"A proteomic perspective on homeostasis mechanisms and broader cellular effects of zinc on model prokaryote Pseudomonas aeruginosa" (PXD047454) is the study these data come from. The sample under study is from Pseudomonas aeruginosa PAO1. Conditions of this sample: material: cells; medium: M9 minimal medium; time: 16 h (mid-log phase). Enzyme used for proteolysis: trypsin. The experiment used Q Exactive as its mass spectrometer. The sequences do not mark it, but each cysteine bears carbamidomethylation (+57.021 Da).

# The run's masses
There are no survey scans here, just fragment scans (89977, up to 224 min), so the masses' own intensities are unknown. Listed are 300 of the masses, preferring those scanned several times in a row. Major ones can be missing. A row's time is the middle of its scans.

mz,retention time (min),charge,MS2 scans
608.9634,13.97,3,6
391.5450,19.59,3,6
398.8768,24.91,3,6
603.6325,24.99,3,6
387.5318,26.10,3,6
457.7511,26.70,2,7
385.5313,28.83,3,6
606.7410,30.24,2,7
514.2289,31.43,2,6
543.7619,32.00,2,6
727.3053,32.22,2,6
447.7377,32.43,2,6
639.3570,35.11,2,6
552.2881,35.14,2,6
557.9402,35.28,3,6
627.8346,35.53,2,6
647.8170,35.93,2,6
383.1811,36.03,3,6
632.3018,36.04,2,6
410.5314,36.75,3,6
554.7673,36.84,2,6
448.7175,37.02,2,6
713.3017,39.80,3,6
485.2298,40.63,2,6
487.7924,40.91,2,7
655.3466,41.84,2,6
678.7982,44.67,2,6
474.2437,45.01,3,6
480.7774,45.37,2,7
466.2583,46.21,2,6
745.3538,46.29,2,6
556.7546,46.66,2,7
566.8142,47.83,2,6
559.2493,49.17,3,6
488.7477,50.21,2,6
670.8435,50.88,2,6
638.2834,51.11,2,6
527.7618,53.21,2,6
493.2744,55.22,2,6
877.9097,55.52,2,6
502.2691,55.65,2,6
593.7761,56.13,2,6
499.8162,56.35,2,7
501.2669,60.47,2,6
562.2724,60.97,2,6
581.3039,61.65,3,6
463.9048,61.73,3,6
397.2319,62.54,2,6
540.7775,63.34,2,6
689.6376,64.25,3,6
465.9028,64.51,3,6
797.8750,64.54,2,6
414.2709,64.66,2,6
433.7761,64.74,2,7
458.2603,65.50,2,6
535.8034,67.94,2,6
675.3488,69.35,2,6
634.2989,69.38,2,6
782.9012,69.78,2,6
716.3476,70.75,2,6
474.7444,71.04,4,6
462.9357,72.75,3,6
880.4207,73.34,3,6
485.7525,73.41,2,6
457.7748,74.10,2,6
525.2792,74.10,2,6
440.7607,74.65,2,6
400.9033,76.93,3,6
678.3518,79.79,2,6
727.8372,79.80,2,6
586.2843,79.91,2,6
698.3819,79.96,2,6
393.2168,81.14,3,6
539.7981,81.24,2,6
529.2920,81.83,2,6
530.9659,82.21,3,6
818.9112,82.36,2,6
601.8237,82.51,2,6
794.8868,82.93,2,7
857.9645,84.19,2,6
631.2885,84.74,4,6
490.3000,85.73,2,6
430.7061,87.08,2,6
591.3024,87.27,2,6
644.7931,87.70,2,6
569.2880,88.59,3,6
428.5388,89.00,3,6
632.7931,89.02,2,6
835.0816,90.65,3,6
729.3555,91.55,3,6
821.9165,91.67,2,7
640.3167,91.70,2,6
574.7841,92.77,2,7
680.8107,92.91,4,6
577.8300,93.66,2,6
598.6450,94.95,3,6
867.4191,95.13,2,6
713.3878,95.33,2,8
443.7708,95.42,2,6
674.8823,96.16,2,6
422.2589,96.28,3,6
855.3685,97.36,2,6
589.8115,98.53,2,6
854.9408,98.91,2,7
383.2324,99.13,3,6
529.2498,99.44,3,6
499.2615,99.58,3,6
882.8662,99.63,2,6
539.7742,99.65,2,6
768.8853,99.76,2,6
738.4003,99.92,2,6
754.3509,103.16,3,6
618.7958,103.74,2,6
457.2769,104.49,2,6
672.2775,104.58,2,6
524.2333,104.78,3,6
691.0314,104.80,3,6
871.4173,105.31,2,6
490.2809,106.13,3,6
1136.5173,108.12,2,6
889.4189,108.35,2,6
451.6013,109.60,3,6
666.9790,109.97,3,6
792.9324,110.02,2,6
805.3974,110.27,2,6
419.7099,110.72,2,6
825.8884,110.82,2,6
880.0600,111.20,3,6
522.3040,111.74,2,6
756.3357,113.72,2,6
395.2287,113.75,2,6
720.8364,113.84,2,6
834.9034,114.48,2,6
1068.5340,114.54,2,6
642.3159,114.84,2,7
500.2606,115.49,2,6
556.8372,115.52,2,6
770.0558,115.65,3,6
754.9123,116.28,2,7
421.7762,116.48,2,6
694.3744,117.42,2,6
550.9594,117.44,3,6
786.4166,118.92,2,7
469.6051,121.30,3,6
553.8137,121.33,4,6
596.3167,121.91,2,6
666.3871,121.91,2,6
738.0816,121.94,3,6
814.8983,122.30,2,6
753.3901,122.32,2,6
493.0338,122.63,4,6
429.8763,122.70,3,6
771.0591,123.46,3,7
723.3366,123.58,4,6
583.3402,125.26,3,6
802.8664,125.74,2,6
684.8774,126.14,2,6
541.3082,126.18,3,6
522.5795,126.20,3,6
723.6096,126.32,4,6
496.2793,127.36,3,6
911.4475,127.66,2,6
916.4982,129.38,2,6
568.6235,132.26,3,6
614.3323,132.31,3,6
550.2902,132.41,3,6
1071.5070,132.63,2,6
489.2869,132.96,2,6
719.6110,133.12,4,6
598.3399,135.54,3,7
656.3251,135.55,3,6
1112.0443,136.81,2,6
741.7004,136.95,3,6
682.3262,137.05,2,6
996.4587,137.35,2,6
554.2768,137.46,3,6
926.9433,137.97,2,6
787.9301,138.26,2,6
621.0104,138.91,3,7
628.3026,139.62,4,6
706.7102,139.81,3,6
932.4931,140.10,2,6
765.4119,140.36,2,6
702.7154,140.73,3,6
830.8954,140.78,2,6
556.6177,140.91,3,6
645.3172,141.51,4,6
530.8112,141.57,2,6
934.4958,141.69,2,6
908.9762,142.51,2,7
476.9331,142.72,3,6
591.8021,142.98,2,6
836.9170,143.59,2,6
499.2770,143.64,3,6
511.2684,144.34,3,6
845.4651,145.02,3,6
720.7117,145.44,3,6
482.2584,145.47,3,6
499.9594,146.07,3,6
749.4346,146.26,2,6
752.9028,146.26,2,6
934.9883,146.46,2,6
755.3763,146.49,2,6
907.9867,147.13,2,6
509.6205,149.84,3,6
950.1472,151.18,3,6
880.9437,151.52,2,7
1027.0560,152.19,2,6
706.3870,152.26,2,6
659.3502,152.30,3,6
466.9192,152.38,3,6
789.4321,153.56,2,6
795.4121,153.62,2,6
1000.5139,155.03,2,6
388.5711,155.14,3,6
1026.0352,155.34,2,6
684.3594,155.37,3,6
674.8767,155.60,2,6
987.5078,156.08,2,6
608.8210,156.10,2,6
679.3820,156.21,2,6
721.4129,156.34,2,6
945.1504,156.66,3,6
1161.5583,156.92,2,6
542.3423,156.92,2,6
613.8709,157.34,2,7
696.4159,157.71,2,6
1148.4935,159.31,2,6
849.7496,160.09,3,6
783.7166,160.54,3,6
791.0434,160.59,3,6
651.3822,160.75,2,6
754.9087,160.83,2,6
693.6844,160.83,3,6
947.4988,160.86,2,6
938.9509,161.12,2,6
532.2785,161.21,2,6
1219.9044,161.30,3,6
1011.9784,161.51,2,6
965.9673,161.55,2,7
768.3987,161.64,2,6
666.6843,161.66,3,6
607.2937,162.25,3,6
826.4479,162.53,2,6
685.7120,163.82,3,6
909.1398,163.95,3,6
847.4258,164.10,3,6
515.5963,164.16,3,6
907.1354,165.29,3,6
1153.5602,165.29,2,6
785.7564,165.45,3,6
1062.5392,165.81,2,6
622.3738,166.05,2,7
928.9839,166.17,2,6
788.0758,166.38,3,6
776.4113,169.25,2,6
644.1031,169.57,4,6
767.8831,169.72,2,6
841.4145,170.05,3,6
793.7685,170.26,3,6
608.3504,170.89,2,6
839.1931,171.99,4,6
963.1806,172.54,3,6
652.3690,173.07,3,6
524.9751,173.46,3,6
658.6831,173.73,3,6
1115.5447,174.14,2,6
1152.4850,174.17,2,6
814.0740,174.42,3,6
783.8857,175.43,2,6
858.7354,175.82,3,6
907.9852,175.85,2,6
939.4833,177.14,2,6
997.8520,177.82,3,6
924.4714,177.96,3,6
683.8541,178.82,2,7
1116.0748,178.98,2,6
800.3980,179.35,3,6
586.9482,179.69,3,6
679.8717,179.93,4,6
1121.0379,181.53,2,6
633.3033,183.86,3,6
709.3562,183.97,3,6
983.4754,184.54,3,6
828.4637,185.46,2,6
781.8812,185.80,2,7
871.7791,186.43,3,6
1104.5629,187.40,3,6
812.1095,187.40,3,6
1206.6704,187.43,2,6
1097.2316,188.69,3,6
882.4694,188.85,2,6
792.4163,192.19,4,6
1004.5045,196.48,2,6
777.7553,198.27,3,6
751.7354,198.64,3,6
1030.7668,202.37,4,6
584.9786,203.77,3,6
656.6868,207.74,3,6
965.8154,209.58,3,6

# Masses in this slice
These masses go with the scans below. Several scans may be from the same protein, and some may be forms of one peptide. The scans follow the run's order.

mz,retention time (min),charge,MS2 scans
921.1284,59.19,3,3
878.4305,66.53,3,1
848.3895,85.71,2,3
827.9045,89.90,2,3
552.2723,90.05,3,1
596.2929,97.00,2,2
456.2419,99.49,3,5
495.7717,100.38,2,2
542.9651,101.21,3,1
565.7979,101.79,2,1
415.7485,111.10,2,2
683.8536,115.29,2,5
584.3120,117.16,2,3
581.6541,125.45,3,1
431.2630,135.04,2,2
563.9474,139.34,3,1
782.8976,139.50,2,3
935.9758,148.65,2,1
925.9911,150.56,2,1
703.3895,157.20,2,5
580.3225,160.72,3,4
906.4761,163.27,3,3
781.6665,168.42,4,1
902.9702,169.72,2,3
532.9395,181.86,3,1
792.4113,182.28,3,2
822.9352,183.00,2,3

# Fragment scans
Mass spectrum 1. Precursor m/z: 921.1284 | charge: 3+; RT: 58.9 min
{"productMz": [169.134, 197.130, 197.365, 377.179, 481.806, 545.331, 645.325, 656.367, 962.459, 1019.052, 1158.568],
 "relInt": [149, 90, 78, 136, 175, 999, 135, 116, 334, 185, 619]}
Suggested sequence: KKPQAGEQPADQPVEPVSETAAAEQR (60%); else something else (40%)
Protein: Signal recognition particle receptor FtsY (ftsY, Q9I6C1), if the peptide is right
Assignments:
* 645.325 = y(6)
* 962.459 = y(9)
* 1158.568 = y(11)

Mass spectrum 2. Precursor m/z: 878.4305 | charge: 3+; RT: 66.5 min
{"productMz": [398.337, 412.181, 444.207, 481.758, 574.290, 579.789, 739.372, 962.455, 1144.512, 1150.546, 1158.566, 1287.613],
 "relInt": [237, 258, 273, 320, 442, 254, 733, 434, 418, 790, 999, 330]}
Suggested sequence: KPQAGEQPADQPVEPVSETAAAEQR (90%)
Protein: Signal recognition particle receptor FtsY (ftsY, Q9I6C1)
Assignments:
* 574.290 = y(5)
* 962.455 = y(9)
* 1158.566 = y(11)
* 579.789 = y(11)++
* 1287.613 = y(12)
* 739.372 = b(7)
* 1150.546 = b(11)
* 412.181 = internal GEQP

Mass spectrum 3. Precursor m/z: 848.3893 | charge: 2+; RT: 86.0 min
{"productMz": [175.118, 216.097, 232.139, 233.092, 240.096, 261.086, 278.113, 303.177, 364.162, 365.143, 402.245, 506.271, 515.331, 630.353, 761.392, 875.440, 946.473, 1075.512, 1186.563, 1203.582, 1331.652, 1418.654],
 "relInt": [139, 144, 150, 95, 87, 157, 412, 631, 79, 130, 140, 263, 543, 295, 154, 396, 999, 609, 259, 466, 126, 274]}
Suggested sequence: YNSQQEANMDLVAGR (99%)
Protein: L-arginine-binding protein (aotJ, G3XD47)
Assignments:
* 175.118 = y(1)
* 232.139 = y(2)
* 303.177 = y(3)
* 402.245 = y(4)
* 515.331 = y(5)
* 630.353 = y(6)
* 761.392 = y(7)
* 875.440 = y(8)
* 946.473 = y(9)
* 1075.512 = y(10)
* 1203.582 = y(11)
* 1331.652 = y(12)
* 1418.654 = y(13)
* 278.113 = b(2)
* 365.143 = b(3)
* 1186.563 = y(11)-NH3
* 261.086 = b(2)-NH3
* 216.097 = internal SQ

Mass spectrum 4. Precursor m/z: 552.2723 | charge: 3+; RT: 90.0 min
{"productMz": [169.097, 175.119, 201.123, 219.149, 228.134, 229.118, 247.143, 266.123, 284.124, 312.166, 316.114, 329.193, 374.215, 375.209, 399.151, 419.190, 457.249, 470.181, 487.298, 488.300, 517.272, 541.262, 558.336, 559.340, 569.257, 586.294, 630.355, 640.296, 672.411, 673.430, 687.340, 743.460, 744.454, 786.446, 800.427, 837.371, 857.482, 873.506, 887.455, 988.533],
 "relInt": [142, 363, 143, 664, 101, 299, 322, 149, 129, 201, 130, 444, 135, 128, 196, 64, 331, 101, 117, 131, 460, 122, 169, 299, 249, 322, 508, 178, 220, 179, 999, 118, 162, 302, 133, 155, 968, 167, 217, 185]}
Suggested sequence: APADDVAQSLTEQPGR (99%)
Protein: Signal recognition particle receptor FtsY (ftsY, Q9I6C1)
Assignments:
* 175.119 = y(1)
* 329.193 = y(3)
* 457.249 = y(4)
* 586.294 = y(5)
* 687.340 = y(6)
* 800.427 = y(7)
* 887.455 = y(8)
* 169.097 = b(2)
* 569.257 = b(6)
* 640.296 = b(7)
* 312.166 = y(3)-NH3
* 837.371 = b(9)-H2O
* 541.262 = a(6)
* 284.124 = internal PAD
* 399.151 = internal PADD
Another precursor seems to contribute: FVAGVLGPTSR (2+), giving b(2) 247.143, y(5) 517.272, y(6) 630.355, y(8) 786.446, y(9) 857.482

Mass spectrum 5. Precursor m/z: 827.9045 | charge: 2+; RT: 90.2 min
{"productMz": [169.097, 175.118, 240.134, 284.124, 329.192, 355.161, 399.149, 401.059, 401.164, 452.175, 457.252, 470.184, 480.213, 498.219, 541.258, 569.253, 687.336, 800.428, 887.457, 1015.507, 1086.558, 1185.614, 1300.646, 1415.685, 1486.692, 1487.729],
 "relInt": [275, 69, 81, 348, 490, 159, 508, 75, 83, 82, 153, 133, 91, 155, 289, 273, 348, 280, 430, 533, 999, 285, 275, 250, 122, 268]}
The same neutral mass as scan 4, at another charge and at about the same time. Recurring here: scan 4's b(2), b(6), y(1), y(3), y(4), y(6), y(7) and y(8).
Suggested sequence: APADDVAQSLTEQPGR (99%)
Protein: Signal recognition particle receptor FtsY (ftsY, Q9I6C1)
Assignments:
* 175.118 = y(1)
* 329.192 = y(3)
* 457.252 = y(4)
* 687.336 = y(6)
* 800.428 = y(7)
* 887.457 = y(8)
* 1015.507 = y(9)
* 1086.558 = y(10)
* 1185.614 = y(11)
* 1300.646 = y(12)
* 1415.685 = y(13)
* 1486.692 = y(14)
* 169.097 = b(2)
* 240.134 = b(3)
* 355.161 = b(4)
* 470.184 = b(5)
* 569.253 = b(6)
* 452.175 = b(5)-H2O
* 541.258 = a(6)
* 284.124 = internal PAD
* 399.149 = internal PADD
* 401.164 = internal ADDV
* 498.219 = internal PADDV

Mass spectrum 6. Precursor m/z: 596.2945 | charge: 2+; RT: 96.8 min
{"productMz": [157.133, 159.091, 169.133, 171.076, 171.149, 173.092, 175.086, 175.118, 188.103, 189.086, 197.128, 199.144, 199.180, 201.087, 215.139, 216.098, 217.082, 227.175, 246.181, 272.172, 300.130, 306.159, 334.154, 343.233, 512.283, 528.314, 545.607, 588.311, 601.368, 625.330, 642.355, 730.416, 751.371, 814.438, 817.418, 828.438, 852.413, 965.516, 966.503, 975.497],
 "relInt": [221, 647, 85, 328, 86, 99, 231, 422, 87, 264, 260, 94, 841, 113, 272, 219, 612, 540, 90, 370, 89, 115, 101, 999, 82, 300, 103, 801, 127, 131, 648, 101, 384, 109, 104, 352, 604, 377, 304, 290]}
Suggested sequence: TDFWNGQPVK (99%)
Protein: Ribosomal protein uS12 methylthiotransferase RimO (rimO, Q9I541)
Assignments:
* 246.181 = y(2)
* 343.233 = y(3)
* 528.314 = y(5)
* 642.355 = y(6)
* 828.438 = y(7)
* 975.497 = y(8)
* 217.082 = b(2)
* 625.330 = y(6)-NH3
* 189.086 = a(2)
* 300.130 = internal NGQ
* 159.091 = imm(W)

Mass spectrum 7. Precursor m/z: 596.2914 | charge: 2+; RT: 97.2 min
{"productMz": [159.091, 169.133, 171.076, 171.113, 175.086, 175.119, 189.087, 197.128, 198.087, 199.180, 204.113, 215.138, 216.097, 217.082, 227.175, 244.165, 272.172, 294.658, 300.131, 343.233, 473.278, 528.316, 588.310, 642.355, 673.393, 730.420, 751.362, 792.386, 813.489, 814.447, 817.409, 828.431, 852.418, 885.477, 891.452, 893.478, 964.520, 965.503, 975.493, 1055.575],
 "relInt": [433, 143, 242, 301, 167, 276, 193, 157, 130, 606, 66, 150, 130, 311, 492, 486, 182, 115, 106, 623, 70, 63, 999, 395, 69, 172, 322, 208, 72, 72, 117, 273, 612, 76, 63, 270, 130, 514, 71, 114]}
The same precursor as scan 6 and at about the same time. The peaks in common include that scan's b(2), y(3), y(5), y(6), y(7) and y(8).
Suggested sequence: TDFWNGQPVK (99%)
Protein: Ribosomal protein uS12 methylthiotransferase RimO (rimO, Q9I541)
Assignments:
* 343.233 = y(3)
* 528.316 = y(5)
* 642.355 = y(6)
* 828.431 = y(7)
* 975.493 = y(8)
* 217.082 = b(2)
* 189.087 = a(2)
* 300.131 = internal NGQ
* 159.091 = imm(W)

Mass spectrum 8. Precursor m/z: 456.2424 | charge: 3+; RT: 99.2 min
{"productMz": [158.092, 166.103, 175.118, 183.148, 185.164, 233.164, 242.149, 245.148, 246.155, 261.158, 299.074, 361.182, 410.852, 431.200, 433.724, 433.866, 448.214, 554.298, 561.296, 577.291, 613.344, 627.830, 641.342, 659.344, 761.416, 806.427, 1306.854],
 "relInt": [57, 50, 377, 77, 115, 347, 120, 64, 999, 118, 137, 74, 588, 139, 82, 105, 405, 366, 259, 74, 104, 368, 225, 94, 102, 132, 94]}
Suggested sequence: EYRPIFISDAR (99%)
Protein: Soluble lytic transglycosylase B (sltB1, Q9HX24)
Assignments:
* 175.118 = y(1)
* 246.155 = y(2)
* 361.182 = y(3)
* 448.214 = y(4)
* 561.296 = y(5)
* 659.344 = b(5)
* 806.427 = b(6)
* 158.092 = y(1)-NH3
* 431.200 = b(3)-H2O
* 641.342 = b(5)-H2O
* 233.164 = internal IF-CO
* 261.158 = internal IF

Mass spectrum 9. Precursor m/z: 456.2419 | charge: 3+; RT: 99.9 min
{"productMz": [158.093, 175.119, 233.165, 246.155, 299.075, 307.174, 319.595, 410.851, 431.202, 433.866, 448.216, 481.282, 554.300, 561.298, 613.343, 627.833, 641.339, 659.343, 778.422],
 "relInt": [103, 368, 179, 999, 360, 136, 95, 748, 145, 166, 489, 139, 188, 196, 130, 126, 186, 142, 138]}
The same precursor as scan 8. Shared peaks include that scan's b(5), y(1), y(2), y(4) and y(5).
Suggested sequence: EYRPIFISDAR (99%)
Protein: Soluble lytic transglycosylase B (sltB1, Q9HX24)
Assignments:
* 175.119 = y(1)
* 246.155 = y(2)
* 448.216 = y(4)
* 561.298 = y(5)
* 659.343 = b(5)
* 158.093 = y(1)-NH3
* 431.202 = b(3)-H2O
* 641.339 = b(5)-H2O

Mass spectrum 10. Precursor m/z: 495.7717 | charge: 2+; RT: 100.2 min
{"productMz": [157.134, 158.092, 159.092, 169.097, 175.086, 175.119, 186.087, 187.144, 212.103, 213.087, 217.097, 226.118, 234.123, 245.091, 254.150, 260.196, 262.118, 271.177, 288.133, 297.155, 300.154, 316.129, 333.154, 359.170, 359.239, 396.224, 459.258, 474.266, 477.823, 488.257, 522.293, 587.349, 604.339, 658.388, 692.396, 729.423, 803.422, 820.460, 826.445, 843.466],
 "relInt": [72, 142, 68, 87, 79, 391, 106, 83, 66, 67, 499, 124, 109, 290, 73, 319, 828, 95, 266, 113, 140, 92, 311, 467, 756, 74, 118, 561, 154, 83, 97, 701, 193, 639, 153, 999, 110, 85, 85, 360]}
Suggested sequence: FNAAIDALR (99%)
Protein: L-arginine-binding protein (aotJ, G3XD47)
Assignments:
* 175.119 = y(1)
* 359.239 = y(3)
* 474.266 = y(4)
* 587.349 = y(5)
* 658.388 = y(6)
* 729.423 = y(7)
* 843.466 = y(8)
* 262.118 = b(2)
* 333.154 = b(3)
* 158.092 = y(1)-NH3
* 271.177 = y(2)-NH3
* 826.445 = y(8)-NH3
* 245.091 = b(2)-NH3
* 316.129 = b(3)-NH3
* 234.123 = a(2)
* 186.087 = internal NA
* 300.154 = internal AID
Another precursor seems to contribute: APQAVFDLK (2+), giving b(2) 169.097, y(2) 260.196, b(3) 297.155, y(4) 522.293, y(6) 692.396, y(7) 820.460

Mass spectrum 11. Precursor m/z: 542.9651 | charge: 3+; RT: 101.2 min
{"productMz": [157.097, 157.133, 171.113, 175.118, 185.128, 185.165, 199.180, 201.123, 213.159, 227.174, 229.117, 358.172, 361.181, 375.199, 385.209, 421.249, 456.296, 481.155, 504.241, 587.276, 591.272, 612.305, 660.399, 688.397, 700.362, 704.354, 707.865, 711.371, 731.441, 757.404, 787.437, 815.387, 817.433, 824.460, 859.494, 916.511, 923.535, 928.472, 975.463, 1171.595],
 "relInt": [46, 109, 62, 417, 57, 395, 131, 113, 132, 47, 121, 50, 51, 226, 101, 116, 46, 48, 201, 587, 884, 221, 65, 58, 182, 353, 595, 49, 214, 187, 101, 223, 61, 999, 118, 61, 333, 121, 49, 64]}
Suggested sequence: LVSRPVGDVLSEAER (99%)
Protein: Ribosomal protein uS12 methylthiotransferase RimO (rimO, Q9I541)
Assignments:
* 175.118 = y(1)
* 375.199 = y(3)
* 504.241 = y(4)
* 591.272 = y(5)
* 704.354 = y(6)
* 975.463 = y(9)
* 1171.595 = y(11)
* 707.865 = y(13)++
* 757.404 = y(14)++
* 213.159 = b(2)
* 456.296 = b(4)
* 824.460 = b(8)
* 923.535 = b(9)
* 358.172 = y(3)-NH3
* 185.165 = a(2)
* 157.097 = internal VG
* 201.123 = internal LS
* 385.209 = internal GDVL

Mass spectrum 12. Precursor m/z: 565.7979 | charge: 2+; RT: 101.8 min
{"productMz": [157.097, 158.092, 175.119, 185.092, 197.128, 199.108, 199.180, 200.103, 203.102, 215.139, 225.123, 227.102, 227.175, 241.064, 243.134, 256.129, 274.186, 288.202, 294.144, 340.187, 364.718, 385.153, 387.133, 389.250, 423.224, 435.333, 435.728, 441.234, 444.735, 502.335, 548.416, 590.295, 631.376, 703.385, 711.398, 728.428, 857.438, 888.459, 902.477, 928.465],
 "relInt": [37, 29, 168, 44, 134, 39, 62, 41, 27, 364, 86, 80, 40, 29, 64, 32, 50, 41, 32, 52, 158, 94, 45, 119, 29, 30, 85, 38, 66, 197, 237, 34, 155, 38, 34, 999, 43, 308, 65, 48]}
Suggested sequence: EICPELTIR (99%)
Protein: Ribosomal protein uS12 methylthiotransferase RimO (rimO, Q9I541)
Assignments:
* 175.119 = y(1)
* 288.202 = y(2)
* 389.250 = y(3)
* 502.335 = y(4)
* 631.376 = y(5)
* 728.428 = y(6)
* 364.718 = y(6)++
* 888.459 = y(7)
* 444.735 = y(7)++
* 243.134 = b(2)
* 158.092 = y(1)-NH3
* 711.398 = y(6)-NH3
* 435.728 = y(7)-H2O++
* 225.123 = b(2)-H2O
* 385.153 = b(3)-H2O
* 215.139 = a(2)
* 199.108 = internal PE-CO
* 227.102 = internal PE
* 340.187 = internal PEL
* 387.133 = internal CPE
* 441.234 = internal PELT

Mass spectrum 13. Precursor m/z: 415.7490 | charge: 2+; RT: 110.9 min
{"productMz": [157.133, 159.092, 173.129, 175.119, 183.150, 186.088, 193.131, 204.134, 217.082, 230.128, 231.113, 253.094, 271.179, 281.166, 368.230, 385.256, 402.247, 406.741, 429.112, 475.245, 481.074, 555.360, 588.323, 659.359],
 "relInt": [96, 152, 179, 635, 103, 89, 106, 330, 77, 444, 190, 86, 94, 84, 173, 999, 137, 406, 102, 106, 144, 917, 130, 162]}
Suggested sequence: QFGLPIR (85%); else something else (15%)
Protein: Signal recognition particle receptor FtsY (ftsY, Q9I6C1)
Assignments:
* 175.119 = y(1)
* 385.256 = y(3)
* 555.360 = y(5)
* 271.179 = y(2)-NH3
* 368.230 = y(3)-NH3
* 406.741 = p-H2O++

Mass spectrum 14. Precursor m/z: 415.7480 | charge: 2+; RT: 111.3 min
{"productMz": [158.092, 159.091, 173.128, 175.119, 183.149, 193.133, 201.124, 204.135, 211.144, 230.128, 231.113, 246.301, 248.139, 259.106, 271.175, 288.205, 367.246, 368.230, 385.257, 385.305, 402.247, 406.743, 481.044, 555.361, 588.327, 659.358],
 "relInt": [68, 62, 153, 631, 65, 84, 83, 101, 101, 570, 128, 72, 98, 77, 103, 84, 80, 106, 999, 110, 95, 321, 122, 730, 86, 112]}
Same precursor as scan 13 and at about the same time. Shared peaks include scan 13's y(1), y(3) and y(5).
Suggested sequence: QFGLPIR (98%)
Protein: Signal recognition particle receptor FtsY (ftsY, Q9I6C1)
Assignments:
* 175.119 = y(1)
* 288.205 = y(2)
* 385.257 = y(3)
* 555.361 = y(5)
* 158.092 = y(1)-NH3
* 271.175 = y(2)-NH3
* 367.246 = y(3)-H2O
* 368.230 = y(3)-NH3
* 259.106 = b(2)-NH3
* 248.139 = a(2)
* 406.743 = p-H2O++
* 183.149 = internal LP-CO
* 211.144 = internal LP

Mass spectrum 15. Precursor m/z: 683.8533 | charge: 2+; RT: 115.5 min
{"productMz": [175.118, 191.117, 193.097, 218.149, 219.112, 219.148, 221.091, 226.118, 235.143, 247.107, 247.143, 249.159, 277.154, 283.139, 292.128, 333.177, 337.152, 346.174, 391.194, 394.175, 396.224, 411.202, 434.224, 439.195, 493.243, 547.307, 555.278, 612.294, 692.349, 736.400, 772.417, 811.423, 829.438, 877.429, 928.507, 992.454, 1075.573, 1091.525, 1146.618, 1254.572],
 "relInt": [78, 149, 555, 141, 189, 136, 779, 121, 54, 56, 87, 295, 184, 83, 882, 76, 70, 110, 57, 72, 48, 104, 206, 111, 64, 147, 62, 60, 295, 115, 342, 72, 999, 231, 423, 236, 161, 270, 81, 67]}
Suggested sequence: GYAFVGPQLTDAK (99%)
Protein: L-arginine-binding protein (aotJ, G3XD47)
Assignments:
* 218.149 = y(2)
* 333.177 = y(3)
* 434.224 = y(4)
* 547.307 = y(5)
* 772.417 = y(7)
* 829.438 = y(8)
* 928.507 = y(9)
* 1075.573 = y(10)
* 1146.618 = y(11)
* 221.091 = b(2)
* 292.128 = b(3)
* 439.195 = b(4)
* 811.423 = y(8)-H2O
* 193.097 = a(2)
* 411.202 = a(4)
* 191.117 = internal AF-CO
* 219.112 = internal AF
* 219.148 = internal FV-CO
* 226.118 = internal PQ
* 247.143 = internal FV
* 283.139 = internal GPQ
* 396.224 = internal GPQL
* 555.278 = internal PQLTD
Another precursor seems to contribute: IYVDGQPYAWR (2+), giving y(1) 175.118, b(2) 277.154, y(5) 692.349, y(7) 877.429, y(8) 992.454, y(9) 1091.525

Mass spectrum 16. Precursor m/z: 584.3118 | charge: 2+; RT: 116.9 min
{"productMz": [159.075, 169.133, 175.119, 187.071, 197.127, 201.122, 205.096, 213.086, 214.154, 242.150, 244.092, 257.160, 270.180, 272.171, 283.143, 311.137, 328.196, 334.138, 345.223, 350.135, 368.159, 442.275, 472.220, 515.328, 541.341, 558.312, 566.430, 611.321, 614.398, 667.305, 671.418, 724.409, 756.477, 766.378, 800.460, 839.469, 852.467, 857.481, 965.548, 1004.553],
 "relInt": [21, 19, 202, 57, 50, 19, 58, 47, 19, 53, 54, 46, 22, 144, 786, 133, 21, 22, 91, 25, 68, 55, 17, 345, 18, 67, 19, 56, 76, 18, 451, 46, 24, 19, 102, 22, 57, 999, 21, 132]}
Suggested sequence: YFGEGVGIAVR (99%)
Protein: L-arginine-binding protein (aotJ, G3XD47)
Assignments:
* 175.119 = y(1)
* 345.223 = y(3)
* 515.328 = y(5)
* 614.398 = y(6)
* 671.418 = y(7)
* 800.460 = y(8)
* 857.481 = y(9)
* 1004.553 = y(10)
* 311.137 = b(2)
* 368.159 = b(3)
* 257.160 = y(2)-NH3
* 328.196 = y(3)-NH3
* 839.469 = y(9)-H2O
* 283.143 = a(2)
* 159.075 = internal GE-CO
* 187.071 = internal GE
* 205.096 = internal FG
* 244.092 = internal GEG
* 270.180 = internal VGI
* 334.138 = internal FGE
Another precursor seems to contribute: QLANEEVIQLGHIER (3+), giving b(2) 242.150, y(5) 611.321, y(6) 724.409, y(7) 852.467, y(8) 965.548

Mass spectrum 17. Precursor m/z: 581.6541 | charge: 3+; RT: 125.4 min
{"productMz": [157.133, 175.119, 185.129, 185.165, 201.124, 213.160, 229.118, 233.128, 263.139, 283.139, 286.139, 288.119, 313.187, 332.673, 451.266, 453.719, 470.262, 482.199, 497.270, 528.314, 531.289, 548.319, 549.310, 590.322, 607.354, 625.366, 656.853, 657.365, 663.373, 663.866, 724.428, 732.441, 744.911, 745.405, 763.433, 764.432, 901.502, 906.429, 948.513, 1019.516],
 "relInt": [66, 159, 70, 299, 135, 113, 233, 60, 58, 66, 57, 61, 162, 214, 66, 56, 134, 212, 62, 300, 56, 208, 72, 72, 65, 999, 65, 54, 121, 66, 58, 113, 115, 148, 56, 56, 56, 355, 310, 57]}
Suggested sequence: TEHNPLVDLVPPQGVK (90%)
Protein: Ribosomal protein uS12 methylthiotransferase RimO (rimO, Q9I541)
Assignments:
* 528.314 = y(5)
* 625.366 = y(6)
* 313.187 = y(6)++
* 724.428 = y(7)
* 482.199 = b(4)
* 906.429 = b(8)
* 453.719 = b(8)++
* 1019.516 = b(9)
* 656.853 = b(12)++
* 283.139 = internal PQG

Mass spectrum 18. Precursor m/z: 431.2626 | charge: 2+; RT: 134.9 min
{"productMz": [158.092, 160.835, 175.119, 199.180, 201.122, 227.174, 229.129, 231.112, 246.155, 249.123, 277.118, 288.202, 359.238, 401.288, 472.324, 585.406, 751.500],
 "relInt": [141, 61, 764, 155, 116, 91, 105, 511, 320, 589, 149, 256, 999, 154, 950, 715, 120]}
Suggested sequence: EFLLLAR (99%)
Protein: Soluble lytic transglycosylase B (sltB1, Q9HX24)
Assignments:
* 175.119 = y(1)
* 246.155 = y(2)
* 359.238 = y(3)
* 472.324 = y(4)
* 585.406 = y(5)
* 277.118 = b(2)
* 158.092 = y(1)-NH3
* 229.129 = y(2)-NH3
* 249.123 = a(2)
* 199.180 = internal LL-CO
* 227.174 = internal LL

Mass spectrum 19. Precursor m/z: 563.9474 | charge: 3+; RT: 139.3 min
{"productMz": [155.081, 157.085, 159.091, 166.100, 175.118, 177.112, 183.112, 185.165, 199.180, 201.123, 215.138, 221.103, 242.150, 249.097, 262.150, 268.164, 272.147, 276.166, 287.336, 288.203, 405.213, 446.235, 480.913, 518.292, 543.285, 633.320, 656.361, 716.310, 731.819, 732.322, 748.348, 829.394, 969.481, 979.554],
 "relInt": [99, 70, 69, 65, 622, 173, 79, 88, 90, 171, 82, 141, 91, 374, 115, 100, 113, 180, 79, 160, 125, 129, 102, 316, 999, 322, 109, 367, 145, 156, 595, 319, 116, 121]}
Suggested sequence: KEIDDDLLDDIETR (90%)
Protein: Signal recognition particle receptor FtsY (ftsY, Q9I6C1)
Assignments:
* 175.118 = y(1)
* 276.166 = y(2)
* 405.213 = y(3)
* 518.292 = y(4)
* 633.320 = y(5)
* 748.348 = y(6)
* 716.310 = b(6)
* 829.394 = b(7)
* 177.112 = b(3)-H2O++

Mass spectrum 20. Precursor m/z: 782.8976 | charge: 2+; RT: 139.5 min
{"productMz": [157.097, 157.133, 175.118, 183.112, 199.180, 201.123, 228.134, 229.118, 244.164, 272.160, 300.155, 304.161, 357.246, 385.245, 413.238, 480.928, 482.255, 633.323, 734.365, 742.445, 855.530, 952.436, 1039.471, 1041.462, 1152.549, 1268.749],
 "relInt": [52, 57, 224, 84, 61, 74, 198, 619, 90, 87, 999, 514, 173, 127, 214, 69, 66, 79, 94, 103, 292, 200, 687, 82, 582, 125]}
Suggested sequence: IDAILSSMTITDER (99%)
Protein: L-arginine-binding protein (aotJ, G3XD47)
Assignments:
* 175.118 = y(1)
* 304.161 = y(2)
* 633.323 = y(5)
* 734.365 = y(6)
* 952.436 = y(8)
* 1039.471 = y(9)
* 1152.549 = y(10)
* 229.118 = b(2)
* 300.155 = b(3)
* 413.238 = b(4)
* 201.123 = a(2)
* 272.160 = a(3)
* 385.245 = a(4)

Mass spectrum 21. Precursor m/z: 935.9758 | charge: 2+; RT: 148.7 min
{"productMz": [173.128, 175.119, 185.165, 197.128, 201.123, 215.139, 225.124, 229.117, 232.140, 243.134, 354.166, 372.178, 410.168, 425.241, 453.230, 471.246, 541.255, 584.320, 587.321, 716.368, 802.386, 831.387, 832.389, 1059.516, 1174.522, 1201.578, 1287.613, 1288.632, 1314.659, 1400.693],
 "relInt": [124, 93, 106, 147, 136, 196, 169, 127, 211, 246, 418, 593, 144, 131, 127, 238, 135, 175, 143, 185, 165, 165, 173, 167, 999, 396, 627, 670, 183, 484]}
Suggested sequence: EIEVLIDEVDEQGAVGR (99%)
Protein: Ribosomal protein uS12 methylthiotransferase RimO (rimO, Q9I541)
Assignments:
* 175.119 = y(1)
* 232.140 = y(2)
* 587.321 = y(6)
* 716.368 = y(7)
* 831.387 = y(8)
* 1059.516 = y(10)
* 1174.522 = y(11)
* 1287.613 = y(12)
* 1400.693 = y(13)
* 243.134 = b(2)
* 372.178 = b(3)
* 471.246 = b(4)
* 584.320 = b(5)
* 225.124 = b(2)-H2O
* 354.166 = b(3)-H2O
* 453.230 = b(4)-H2O
* 215.139 = a(2)
* 201.123 = internal EV-CO
* 229.117 = internal EV
* 832.389 = y(8) isotope

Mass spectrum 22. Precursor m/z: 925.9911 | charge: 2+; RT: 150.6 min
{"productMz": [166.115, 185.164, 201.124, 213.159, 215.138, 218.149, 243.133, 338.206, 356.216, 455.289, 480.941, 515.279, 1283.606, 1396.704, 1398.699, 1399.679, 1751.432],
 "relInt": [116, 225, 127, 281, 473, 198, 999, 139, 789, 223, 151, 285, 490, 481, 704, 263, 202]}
Suggested sequence: ELLVISQDTSAYGVDLK (90%)
Protein: Ribosomal protein uS12 methylthiotransferase RimO (rimO, Q9I541)
Assignments:
* 1283.606 = y(12)
* 1396.704 = y(13)
* 243.133 = b(2)
* 356.216 = b(3)
* 455.289 = b(4)
* 338.206 = b(3)-H2O
* 215.138 = a(2)
* 185.164 = internal LV-CO
* 201.124 = internal IS
* 213.159 = internal LV

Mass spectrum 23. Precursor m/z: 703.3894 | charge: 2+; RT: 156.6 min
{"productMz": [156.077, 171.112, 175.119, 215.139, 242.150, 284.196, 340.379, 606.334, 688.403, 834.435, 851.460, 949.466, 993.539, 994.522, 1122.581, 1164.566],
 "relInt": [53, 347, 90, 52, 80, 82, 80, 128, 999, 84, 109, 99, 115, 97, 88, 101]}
Suggested sequence: IGIEAAYPPFSLK (90%)
Protein: L-arginine-binding protein (aotJ, G3XD47)
Assignments:
* 688.403 = y(6)
* 851.460 = y(7)
* 993.539 = y(9)
* 1122.581 = y(10)
* 171.112 = b(2)
* 284.196 = b(3)
* 834.435 = y(7)-NH3

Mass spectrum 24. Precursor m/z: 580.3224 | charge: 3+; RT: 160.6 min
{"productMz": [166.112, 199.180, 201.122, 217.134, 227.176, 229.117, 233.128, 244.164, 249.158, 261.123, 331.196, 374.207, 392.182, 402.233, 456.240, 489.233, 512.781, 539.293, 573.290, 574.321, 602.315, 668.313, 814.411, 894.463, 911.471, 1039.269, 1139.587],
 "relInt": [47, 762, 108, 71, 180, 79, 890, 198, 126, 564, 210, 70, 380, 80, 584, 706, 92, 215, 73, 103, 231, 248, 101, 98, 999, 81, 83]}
Suggested sequence: LLPYLDIPFQHASPK (99%)
Protein: Ribosomal protein uS12 methylthiotransferase RimO (rimO, Q9I541)
Assignments:
* 244.164 = y(2)
* 331.196 = y(3)
* 402.233 = y(4)
* 539.293 = y(5)
* 814.411 = y(7)
* 911.471 = y(8)
* 456.240 = y(8)++
* 512.781 = y(9)++
* 1139.587 = y(10)
* 227.176 = b(2)
* 199.180 = a(2)
* 574.321 = p-H2O+++
* 201.122 = internal LD-CO
* 229.117 = internal LD
* 233.128 = internal PY-CO
* 261.123 = internal PY
* 374.207 = internal LPY
* 392.182 = internal YLD
* 489.233 = internal PYLD
* 602.315 = internal PYLDI
* 668.313 = internal PFQHAS

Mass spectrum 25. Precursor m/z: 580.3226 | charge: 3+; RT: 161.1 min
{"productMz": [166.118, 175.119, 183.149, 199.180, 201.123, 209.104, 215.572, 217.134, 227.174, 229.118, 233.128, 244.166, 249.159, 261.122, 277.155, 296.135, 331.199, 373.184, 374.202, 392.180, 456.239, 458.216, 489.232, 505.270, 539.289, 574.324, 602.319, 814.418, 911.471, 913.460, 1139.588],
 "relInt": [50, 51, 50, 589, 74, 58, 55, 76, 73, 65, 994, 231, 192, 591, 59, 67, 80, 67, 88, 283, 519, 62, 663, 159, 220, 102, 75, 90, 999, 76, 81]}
Same precursor as scan 24. The peaks in common include scan 24's b(2), y(2), y(3), y(5), y(7), y(8), y(8)++ and y(10).
Suggested sequence: LLPYLDIPFQHASPK (99%)
Protein: Ribosomal protein uS12 methylthiotransferase RimO (rimO, Q9I541)
Assignments:
* 244.166 = y(2)
* 331.199 = y(3)
* 539.289 = y(5)
* 814.418 = y(7)
* 911.471 = y(8)
* 456.239 = y(8)++
* 1139.588 = y(10)
* 227.174 = b(2)
* 199.180 = a(2)
* 574.324 = p-H2O+++
* 201.123 = internal LD-CO
* 209.104 = internal HA
* 229.118 = internal LD
* 233.128 = internal PY-CO
* 249.159 = internal YL-CO
* 261.122 = internal PY
* 277.155 = internal YL
* 296.135 = internal HAS
* 373.184 = internal PFQ
* 392.180 = internal YLD
* 489.232 = internal PYLD
* 602.319 = internal PYLDI

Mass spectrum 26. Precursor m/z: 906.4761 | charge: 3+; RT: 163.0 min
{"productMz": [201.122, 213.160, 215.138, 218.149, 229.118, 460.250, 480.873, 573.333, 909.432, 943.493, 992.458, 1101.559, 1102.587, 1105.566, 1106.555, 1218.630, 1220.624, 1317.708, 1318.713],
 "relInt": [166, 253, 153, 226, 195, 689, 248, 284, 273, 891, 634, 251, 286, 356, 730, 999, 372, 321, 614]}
Suggested sequence: LDETAPHEVLLVLDAGTGQNAINQAK (90%)
Protein: Signal recognition particle receptor FtsY (ftsY, Q9I6C1)
Assignments:
* 218.149 = y(2)
* 460.250 = y(4)
* 573.333 = y(5)
* 943.493 = y(9)
* 1101.559 = y(11)
* 229.118 = b(2)
* 992.458 = b(9)
* 1218.630 = b(11)
* 1317.708 = b(12)
* 201.122 = a(2)
* 213.160 = internal VL

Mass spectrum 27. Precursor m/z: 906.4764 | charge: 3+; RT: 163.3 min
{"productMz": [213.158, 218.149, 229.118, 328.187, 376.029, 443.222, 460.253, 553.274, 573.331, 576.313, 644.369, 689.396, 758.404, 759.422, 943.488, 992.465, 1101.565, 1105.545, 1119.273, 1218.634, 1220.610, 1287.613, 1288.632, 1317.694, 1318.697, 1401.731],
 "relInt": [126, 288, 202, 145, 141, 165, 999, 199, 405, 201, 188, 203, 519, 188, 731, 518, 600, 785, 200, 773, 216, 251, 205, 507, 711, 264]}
The same precursor as scan 26 and at about the same time. Shared peaks include scan 26's b(9), b(11), b(12), y(2), y(4), y(5), y(9) and y(11).
Suggested sequence: LDETAPHEVLLVLDAGTGQNAINQAK (99%)
Protein: Signal recognition particle receptor FtsY (ftsY, Q9I6C1)
Assignments:
* 218.149 = y(2)
* 460.253 = y(4)
* 573.331 = y(5)
* 644.369 = y(6)
* 758.404 = y(7)
* 943.488 = y(9)
* 1101.565 = y(11)
* 1287.613 = y(13)
* 229.118 = b(2)
* 992.465 = b(9)
* 1105.545 = b(10)
* 553.274 = b(10)++
* 1218.634 = b(11)
* 1317.694 = b(12)
* 443.222 = y(4)-NH3
* 213.158 = internal VL
* 328.187 = internal VLD
* 576.313 = internal PHEVL
* 689.396 = internal PHEVLL
* 1318.697 = b(12) isotope

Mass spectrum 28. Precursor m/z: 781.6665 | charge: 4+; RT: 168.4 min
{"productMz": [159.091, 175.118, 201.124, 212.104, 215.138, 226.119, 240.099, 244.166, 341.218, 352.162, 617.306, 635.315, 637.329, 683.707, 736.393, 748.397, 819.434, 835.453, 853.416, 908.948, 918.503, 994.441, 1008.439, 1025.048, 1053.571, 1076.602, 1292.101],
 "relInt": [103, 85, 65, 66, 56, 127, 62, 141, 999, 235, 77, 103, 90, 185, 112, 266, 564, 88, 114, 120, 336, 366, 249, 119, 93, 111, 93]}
Suggested sequence: DVHPSVLAVTGPQQYEQVVTAVHEVVPPK (90%)
Protein: Ribosomal protein uS12 methylthiotransferase RimO (rimO, Q9I541)
Assignments:
* 244.166 = y(2)
* 341.218 = y(3)
* 1076.602 = y(10)
* 352.162 = b(3)
* 635.315 = b(6)
* 748.397 = b(7)
* 819.434 = b(8)
* 918.503 = b(9)
* 617.306 = b(6)-H2O
* 201.124 = internal VT
* 226.119 = internal PQ

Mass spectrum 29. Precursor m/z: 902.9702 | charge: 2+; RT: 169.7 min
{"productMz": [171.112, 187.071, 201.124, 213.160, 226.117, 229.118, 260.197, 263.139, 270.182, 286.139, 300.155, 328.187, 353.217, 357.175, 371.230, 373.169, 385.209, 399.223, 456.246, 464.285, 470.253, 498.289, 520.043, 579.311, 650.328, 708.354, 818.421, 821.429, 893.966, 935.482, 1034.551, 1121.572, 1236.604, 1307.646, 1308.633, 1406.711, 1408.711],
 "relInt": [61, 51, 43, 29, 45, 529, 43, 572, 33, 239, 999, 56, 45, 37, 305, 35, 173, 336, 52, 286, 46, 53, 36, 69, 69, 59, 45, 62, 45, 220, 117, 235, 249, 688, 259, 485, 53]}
Suggested sequence: LDAVVADSVNLEDGFLK (99%)
Protein: L-arginine-binding protein (aotJ, G3XD47)
Assignments:
* 260.197 = y(2)
* 464.285 = y(4)
* 579.311 = y(5)
* 708.354 = y(6)
* 821.429 = y(7)
* 935.482 = y(8)
* 1034.551 = y(9)
* 1121.572 = y(10)
* 1236.604 = y(11)
* 1307.646 = y(12)
* 1406.711 = y(13)
* 229.118 = b(2)
* 300.155 = b(3)
* 399.223 = b(4)
* 498.289 = b(5)
* 201.124 = a(2)
* 371.230 = a(4)
* 893.966 = p-H2O++
* 171.112 = internal AV
* 187.071 = internal DA
* 270.182 = internal AVV
* 286.139 = internal DAV
* 357.175 = internal NLE
* 373.169 = internal VADS
* 385.209 = internal DAVV
* 456.246 = internal VNLE

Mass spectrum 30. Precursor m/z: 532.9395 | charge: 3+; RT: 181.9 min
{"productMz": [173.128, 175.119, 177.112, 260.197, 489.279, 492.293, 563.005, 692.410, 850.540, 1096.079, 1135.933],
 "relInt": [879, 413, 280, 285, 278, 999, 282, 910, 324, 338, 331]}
Suggested sequence: TSASIGEGMASLFLGR (60%); else something else (40%)
Protein: Signal recognition particle receptor FtsY (ftsY, Q9I6C1), if the peptide is right
Assignments:
* 175.119 = y(1)
* 492.293 = y(4)
* 692.410 = y(6)

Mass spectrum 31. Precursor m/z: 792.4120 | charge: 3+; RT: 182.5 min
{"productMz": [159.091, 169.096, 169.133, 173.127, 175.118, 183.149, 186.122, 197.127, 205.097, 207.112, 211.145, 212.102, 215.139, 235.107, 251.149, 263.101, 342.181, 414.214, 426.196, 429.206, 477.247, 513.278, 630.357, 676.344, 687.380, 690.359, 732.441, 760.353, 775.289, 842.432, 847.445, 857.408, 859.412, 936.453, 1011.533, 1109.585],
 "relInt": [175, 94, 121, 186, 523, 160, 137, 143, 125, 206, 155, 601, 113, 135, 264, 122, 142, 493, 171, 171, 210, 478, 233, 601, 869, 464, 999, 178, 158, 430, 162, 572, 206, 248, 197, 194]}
Suggested sequence: LHYVYPYPNVDDVIPLMAAGK (90%)
Protein: Ribosomal protein uS12 methylthiotransferase RimO (rimO, Q9I541)
Assignments:
* 477.247 = y(5)
* 687.380 = y(7)
* 251.149 = b(2)
* 414.214 = b(3)
* 513.278 = b(4)
* 676.344 = b(5)
* 936.453 = b(7)
* 186.122 = y(2)-H2O
* 342.181 = internal PLM
* 426.196 = internal PNVD

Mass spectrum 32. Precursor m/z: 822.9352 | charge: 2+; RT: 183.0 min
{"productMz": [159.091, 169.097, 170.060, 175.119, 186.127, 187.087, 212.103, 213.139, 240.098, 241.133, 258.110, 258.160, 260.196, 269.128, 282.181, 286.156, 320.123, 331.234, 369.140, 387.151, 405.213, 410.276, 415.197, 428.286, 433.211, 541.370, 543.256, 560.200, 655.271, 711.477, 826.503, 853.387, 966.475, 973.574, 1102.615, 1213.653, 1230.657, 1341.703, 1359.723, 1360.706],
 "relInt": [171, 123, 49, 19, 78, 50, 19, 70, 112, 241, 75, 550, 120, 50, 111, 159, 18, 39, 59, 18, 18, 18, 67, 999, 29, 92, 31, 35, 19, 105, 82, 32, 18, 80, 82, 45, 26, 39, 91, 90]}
Suggested sequence: WVEQEFDGLIPALK (99%)
Protein: L-arginine-binding protein (aotJ, G3XD47)
Assignments:
* 260.196 = y(2)
* 331.234 = y(3)
* 428.286 = y(4)
* 541.370 = y(5)
* 711.477 = y(7)
* 826.503 = y(8)
* 973.574 = y(9)
* 1102.615 = y(10)
* 1359.723 = y(12)
* 286.156 = b(2)
* 415.197 = b(3)
* 543.256 = b(4)
* 410.276 = y(4)-H2O
* 1213.653 = y(11)-NH3
* 1341.703 = y(12)-H2O
* 655.271 = b(5)-NH3
* 258.160 = a(2)
* 169.097 = internal PA
* 240.098 = internal EQ-H2O
* 258.110 = internal EQ
* 282.181 = internal IPA
* 320.123 = internal FDG
* 369.140 = internal EQE-H2O
* 387.151 = internal EQE
* 433.211 = internal FDGL
* 159.091 = imm(W)

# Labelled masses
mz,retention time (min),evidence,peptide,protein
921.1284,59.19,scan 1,KKPQAGEQPADQPVEPVSETAAAEQR (uncertain),"ftsY, if the peptide is right"
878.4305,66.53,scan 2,KPQAGEQPADQPVEPVSETAAAEQR,ftsY
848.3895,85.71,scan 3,YNSQQEANMDLVAGR,aotJ
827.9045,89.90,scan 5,APADDVAQSLTEQPGR,ftsY
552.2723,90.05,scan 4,APADDVAQSLTEQPGR,ftsY
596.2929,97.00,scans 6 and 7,TDFWNGQPVK,rimO
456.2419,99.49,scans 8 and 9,EYRPIFISDAR,sltB1
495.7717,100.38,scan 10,FNAAIDALR,aotJ
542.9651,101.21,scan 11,LVSRPVGDVLSEAER,rimO
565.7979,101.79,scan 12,EICPELTIR,rimO
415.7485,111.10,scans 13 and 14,QFGLPIR,ftsY
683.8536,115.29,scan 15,GYAFVGPQLTDAK,aotJ
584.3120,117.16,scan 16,YFGEGVGIAVR,aotJ
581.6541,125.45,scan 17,TEHNPLVDLVPPQGVK,rimO
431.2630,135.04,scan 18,EFLLLAR,sltB1
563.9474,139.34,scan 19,KEIDDDLLDDIETR,ftsY
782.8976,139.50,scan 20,IDAILSSMTITDER,aotJ
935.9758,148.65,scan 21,EIEVLIDEVDEQGAVGR,rimO
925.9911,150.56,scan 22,ELLVISQDTSAYGVDLK,rimO
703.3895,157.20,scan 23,IGIEAAYPPFSLK,aotJ
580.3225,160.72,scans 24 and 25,LLPYLDIPFQHASPK,rimO
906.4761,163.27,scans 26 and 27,LDETAPHEVLLVLDAGTGQNAINQAK,ftsY
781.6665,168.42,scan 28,DVHPSVLAVTGPQQYEQVVTAVHEVVPPK,rimO
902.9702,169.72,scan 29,LDAVVADSVNLEDGFLK,aotJ
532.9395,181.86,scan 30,TSASIGEGMASLFLGR (uncertain),"ftsY, if the peptide is right"
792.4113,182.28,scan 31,LHYVYPYPNVDDVIPLMAAGK,rimO
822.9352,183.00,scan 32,WVEQEFDGLIPALK,aotJ

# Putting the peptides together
- Scans 2, 4, 5, 13, 14, 19, 26 and 27: 5 peptides of Signal recognition particle receptor FtsY (ftsY, Q9I6C1). These scans cover residues 26-66, 176-189, 363-388 and 419-425 of its 455 residues. Scans 1 and 30 may belong here too.
- Scans 3, 10, 15, 16, 20, 23, 29 and 32: 8 peptides of L-arginine-binding protein (aotJ, G3XD47). These scans cover residues 28-40, 67-80, 84-97, 160-191, 197-220 and 230-238 of its 259 residues.
- Scans 6, 7, 11, 12, 17, 21, 22, 24, 25, 28 and 31: 9 peptides of Ribosomal protein uS12 methylthiotransferase RimO (rimO, Q9I541). These scans cover residues 90-134, 165-179, 187-203, 206-215, 234-269, 292-300 and 382-398 of its 440 residues.
- Scans 8, 9 and 18: 2 peptides of Soluble lytic transglycosylase B (sltB1, Q9HX24). These scans cover residues 89-99 and 171-177 of its 340 residues.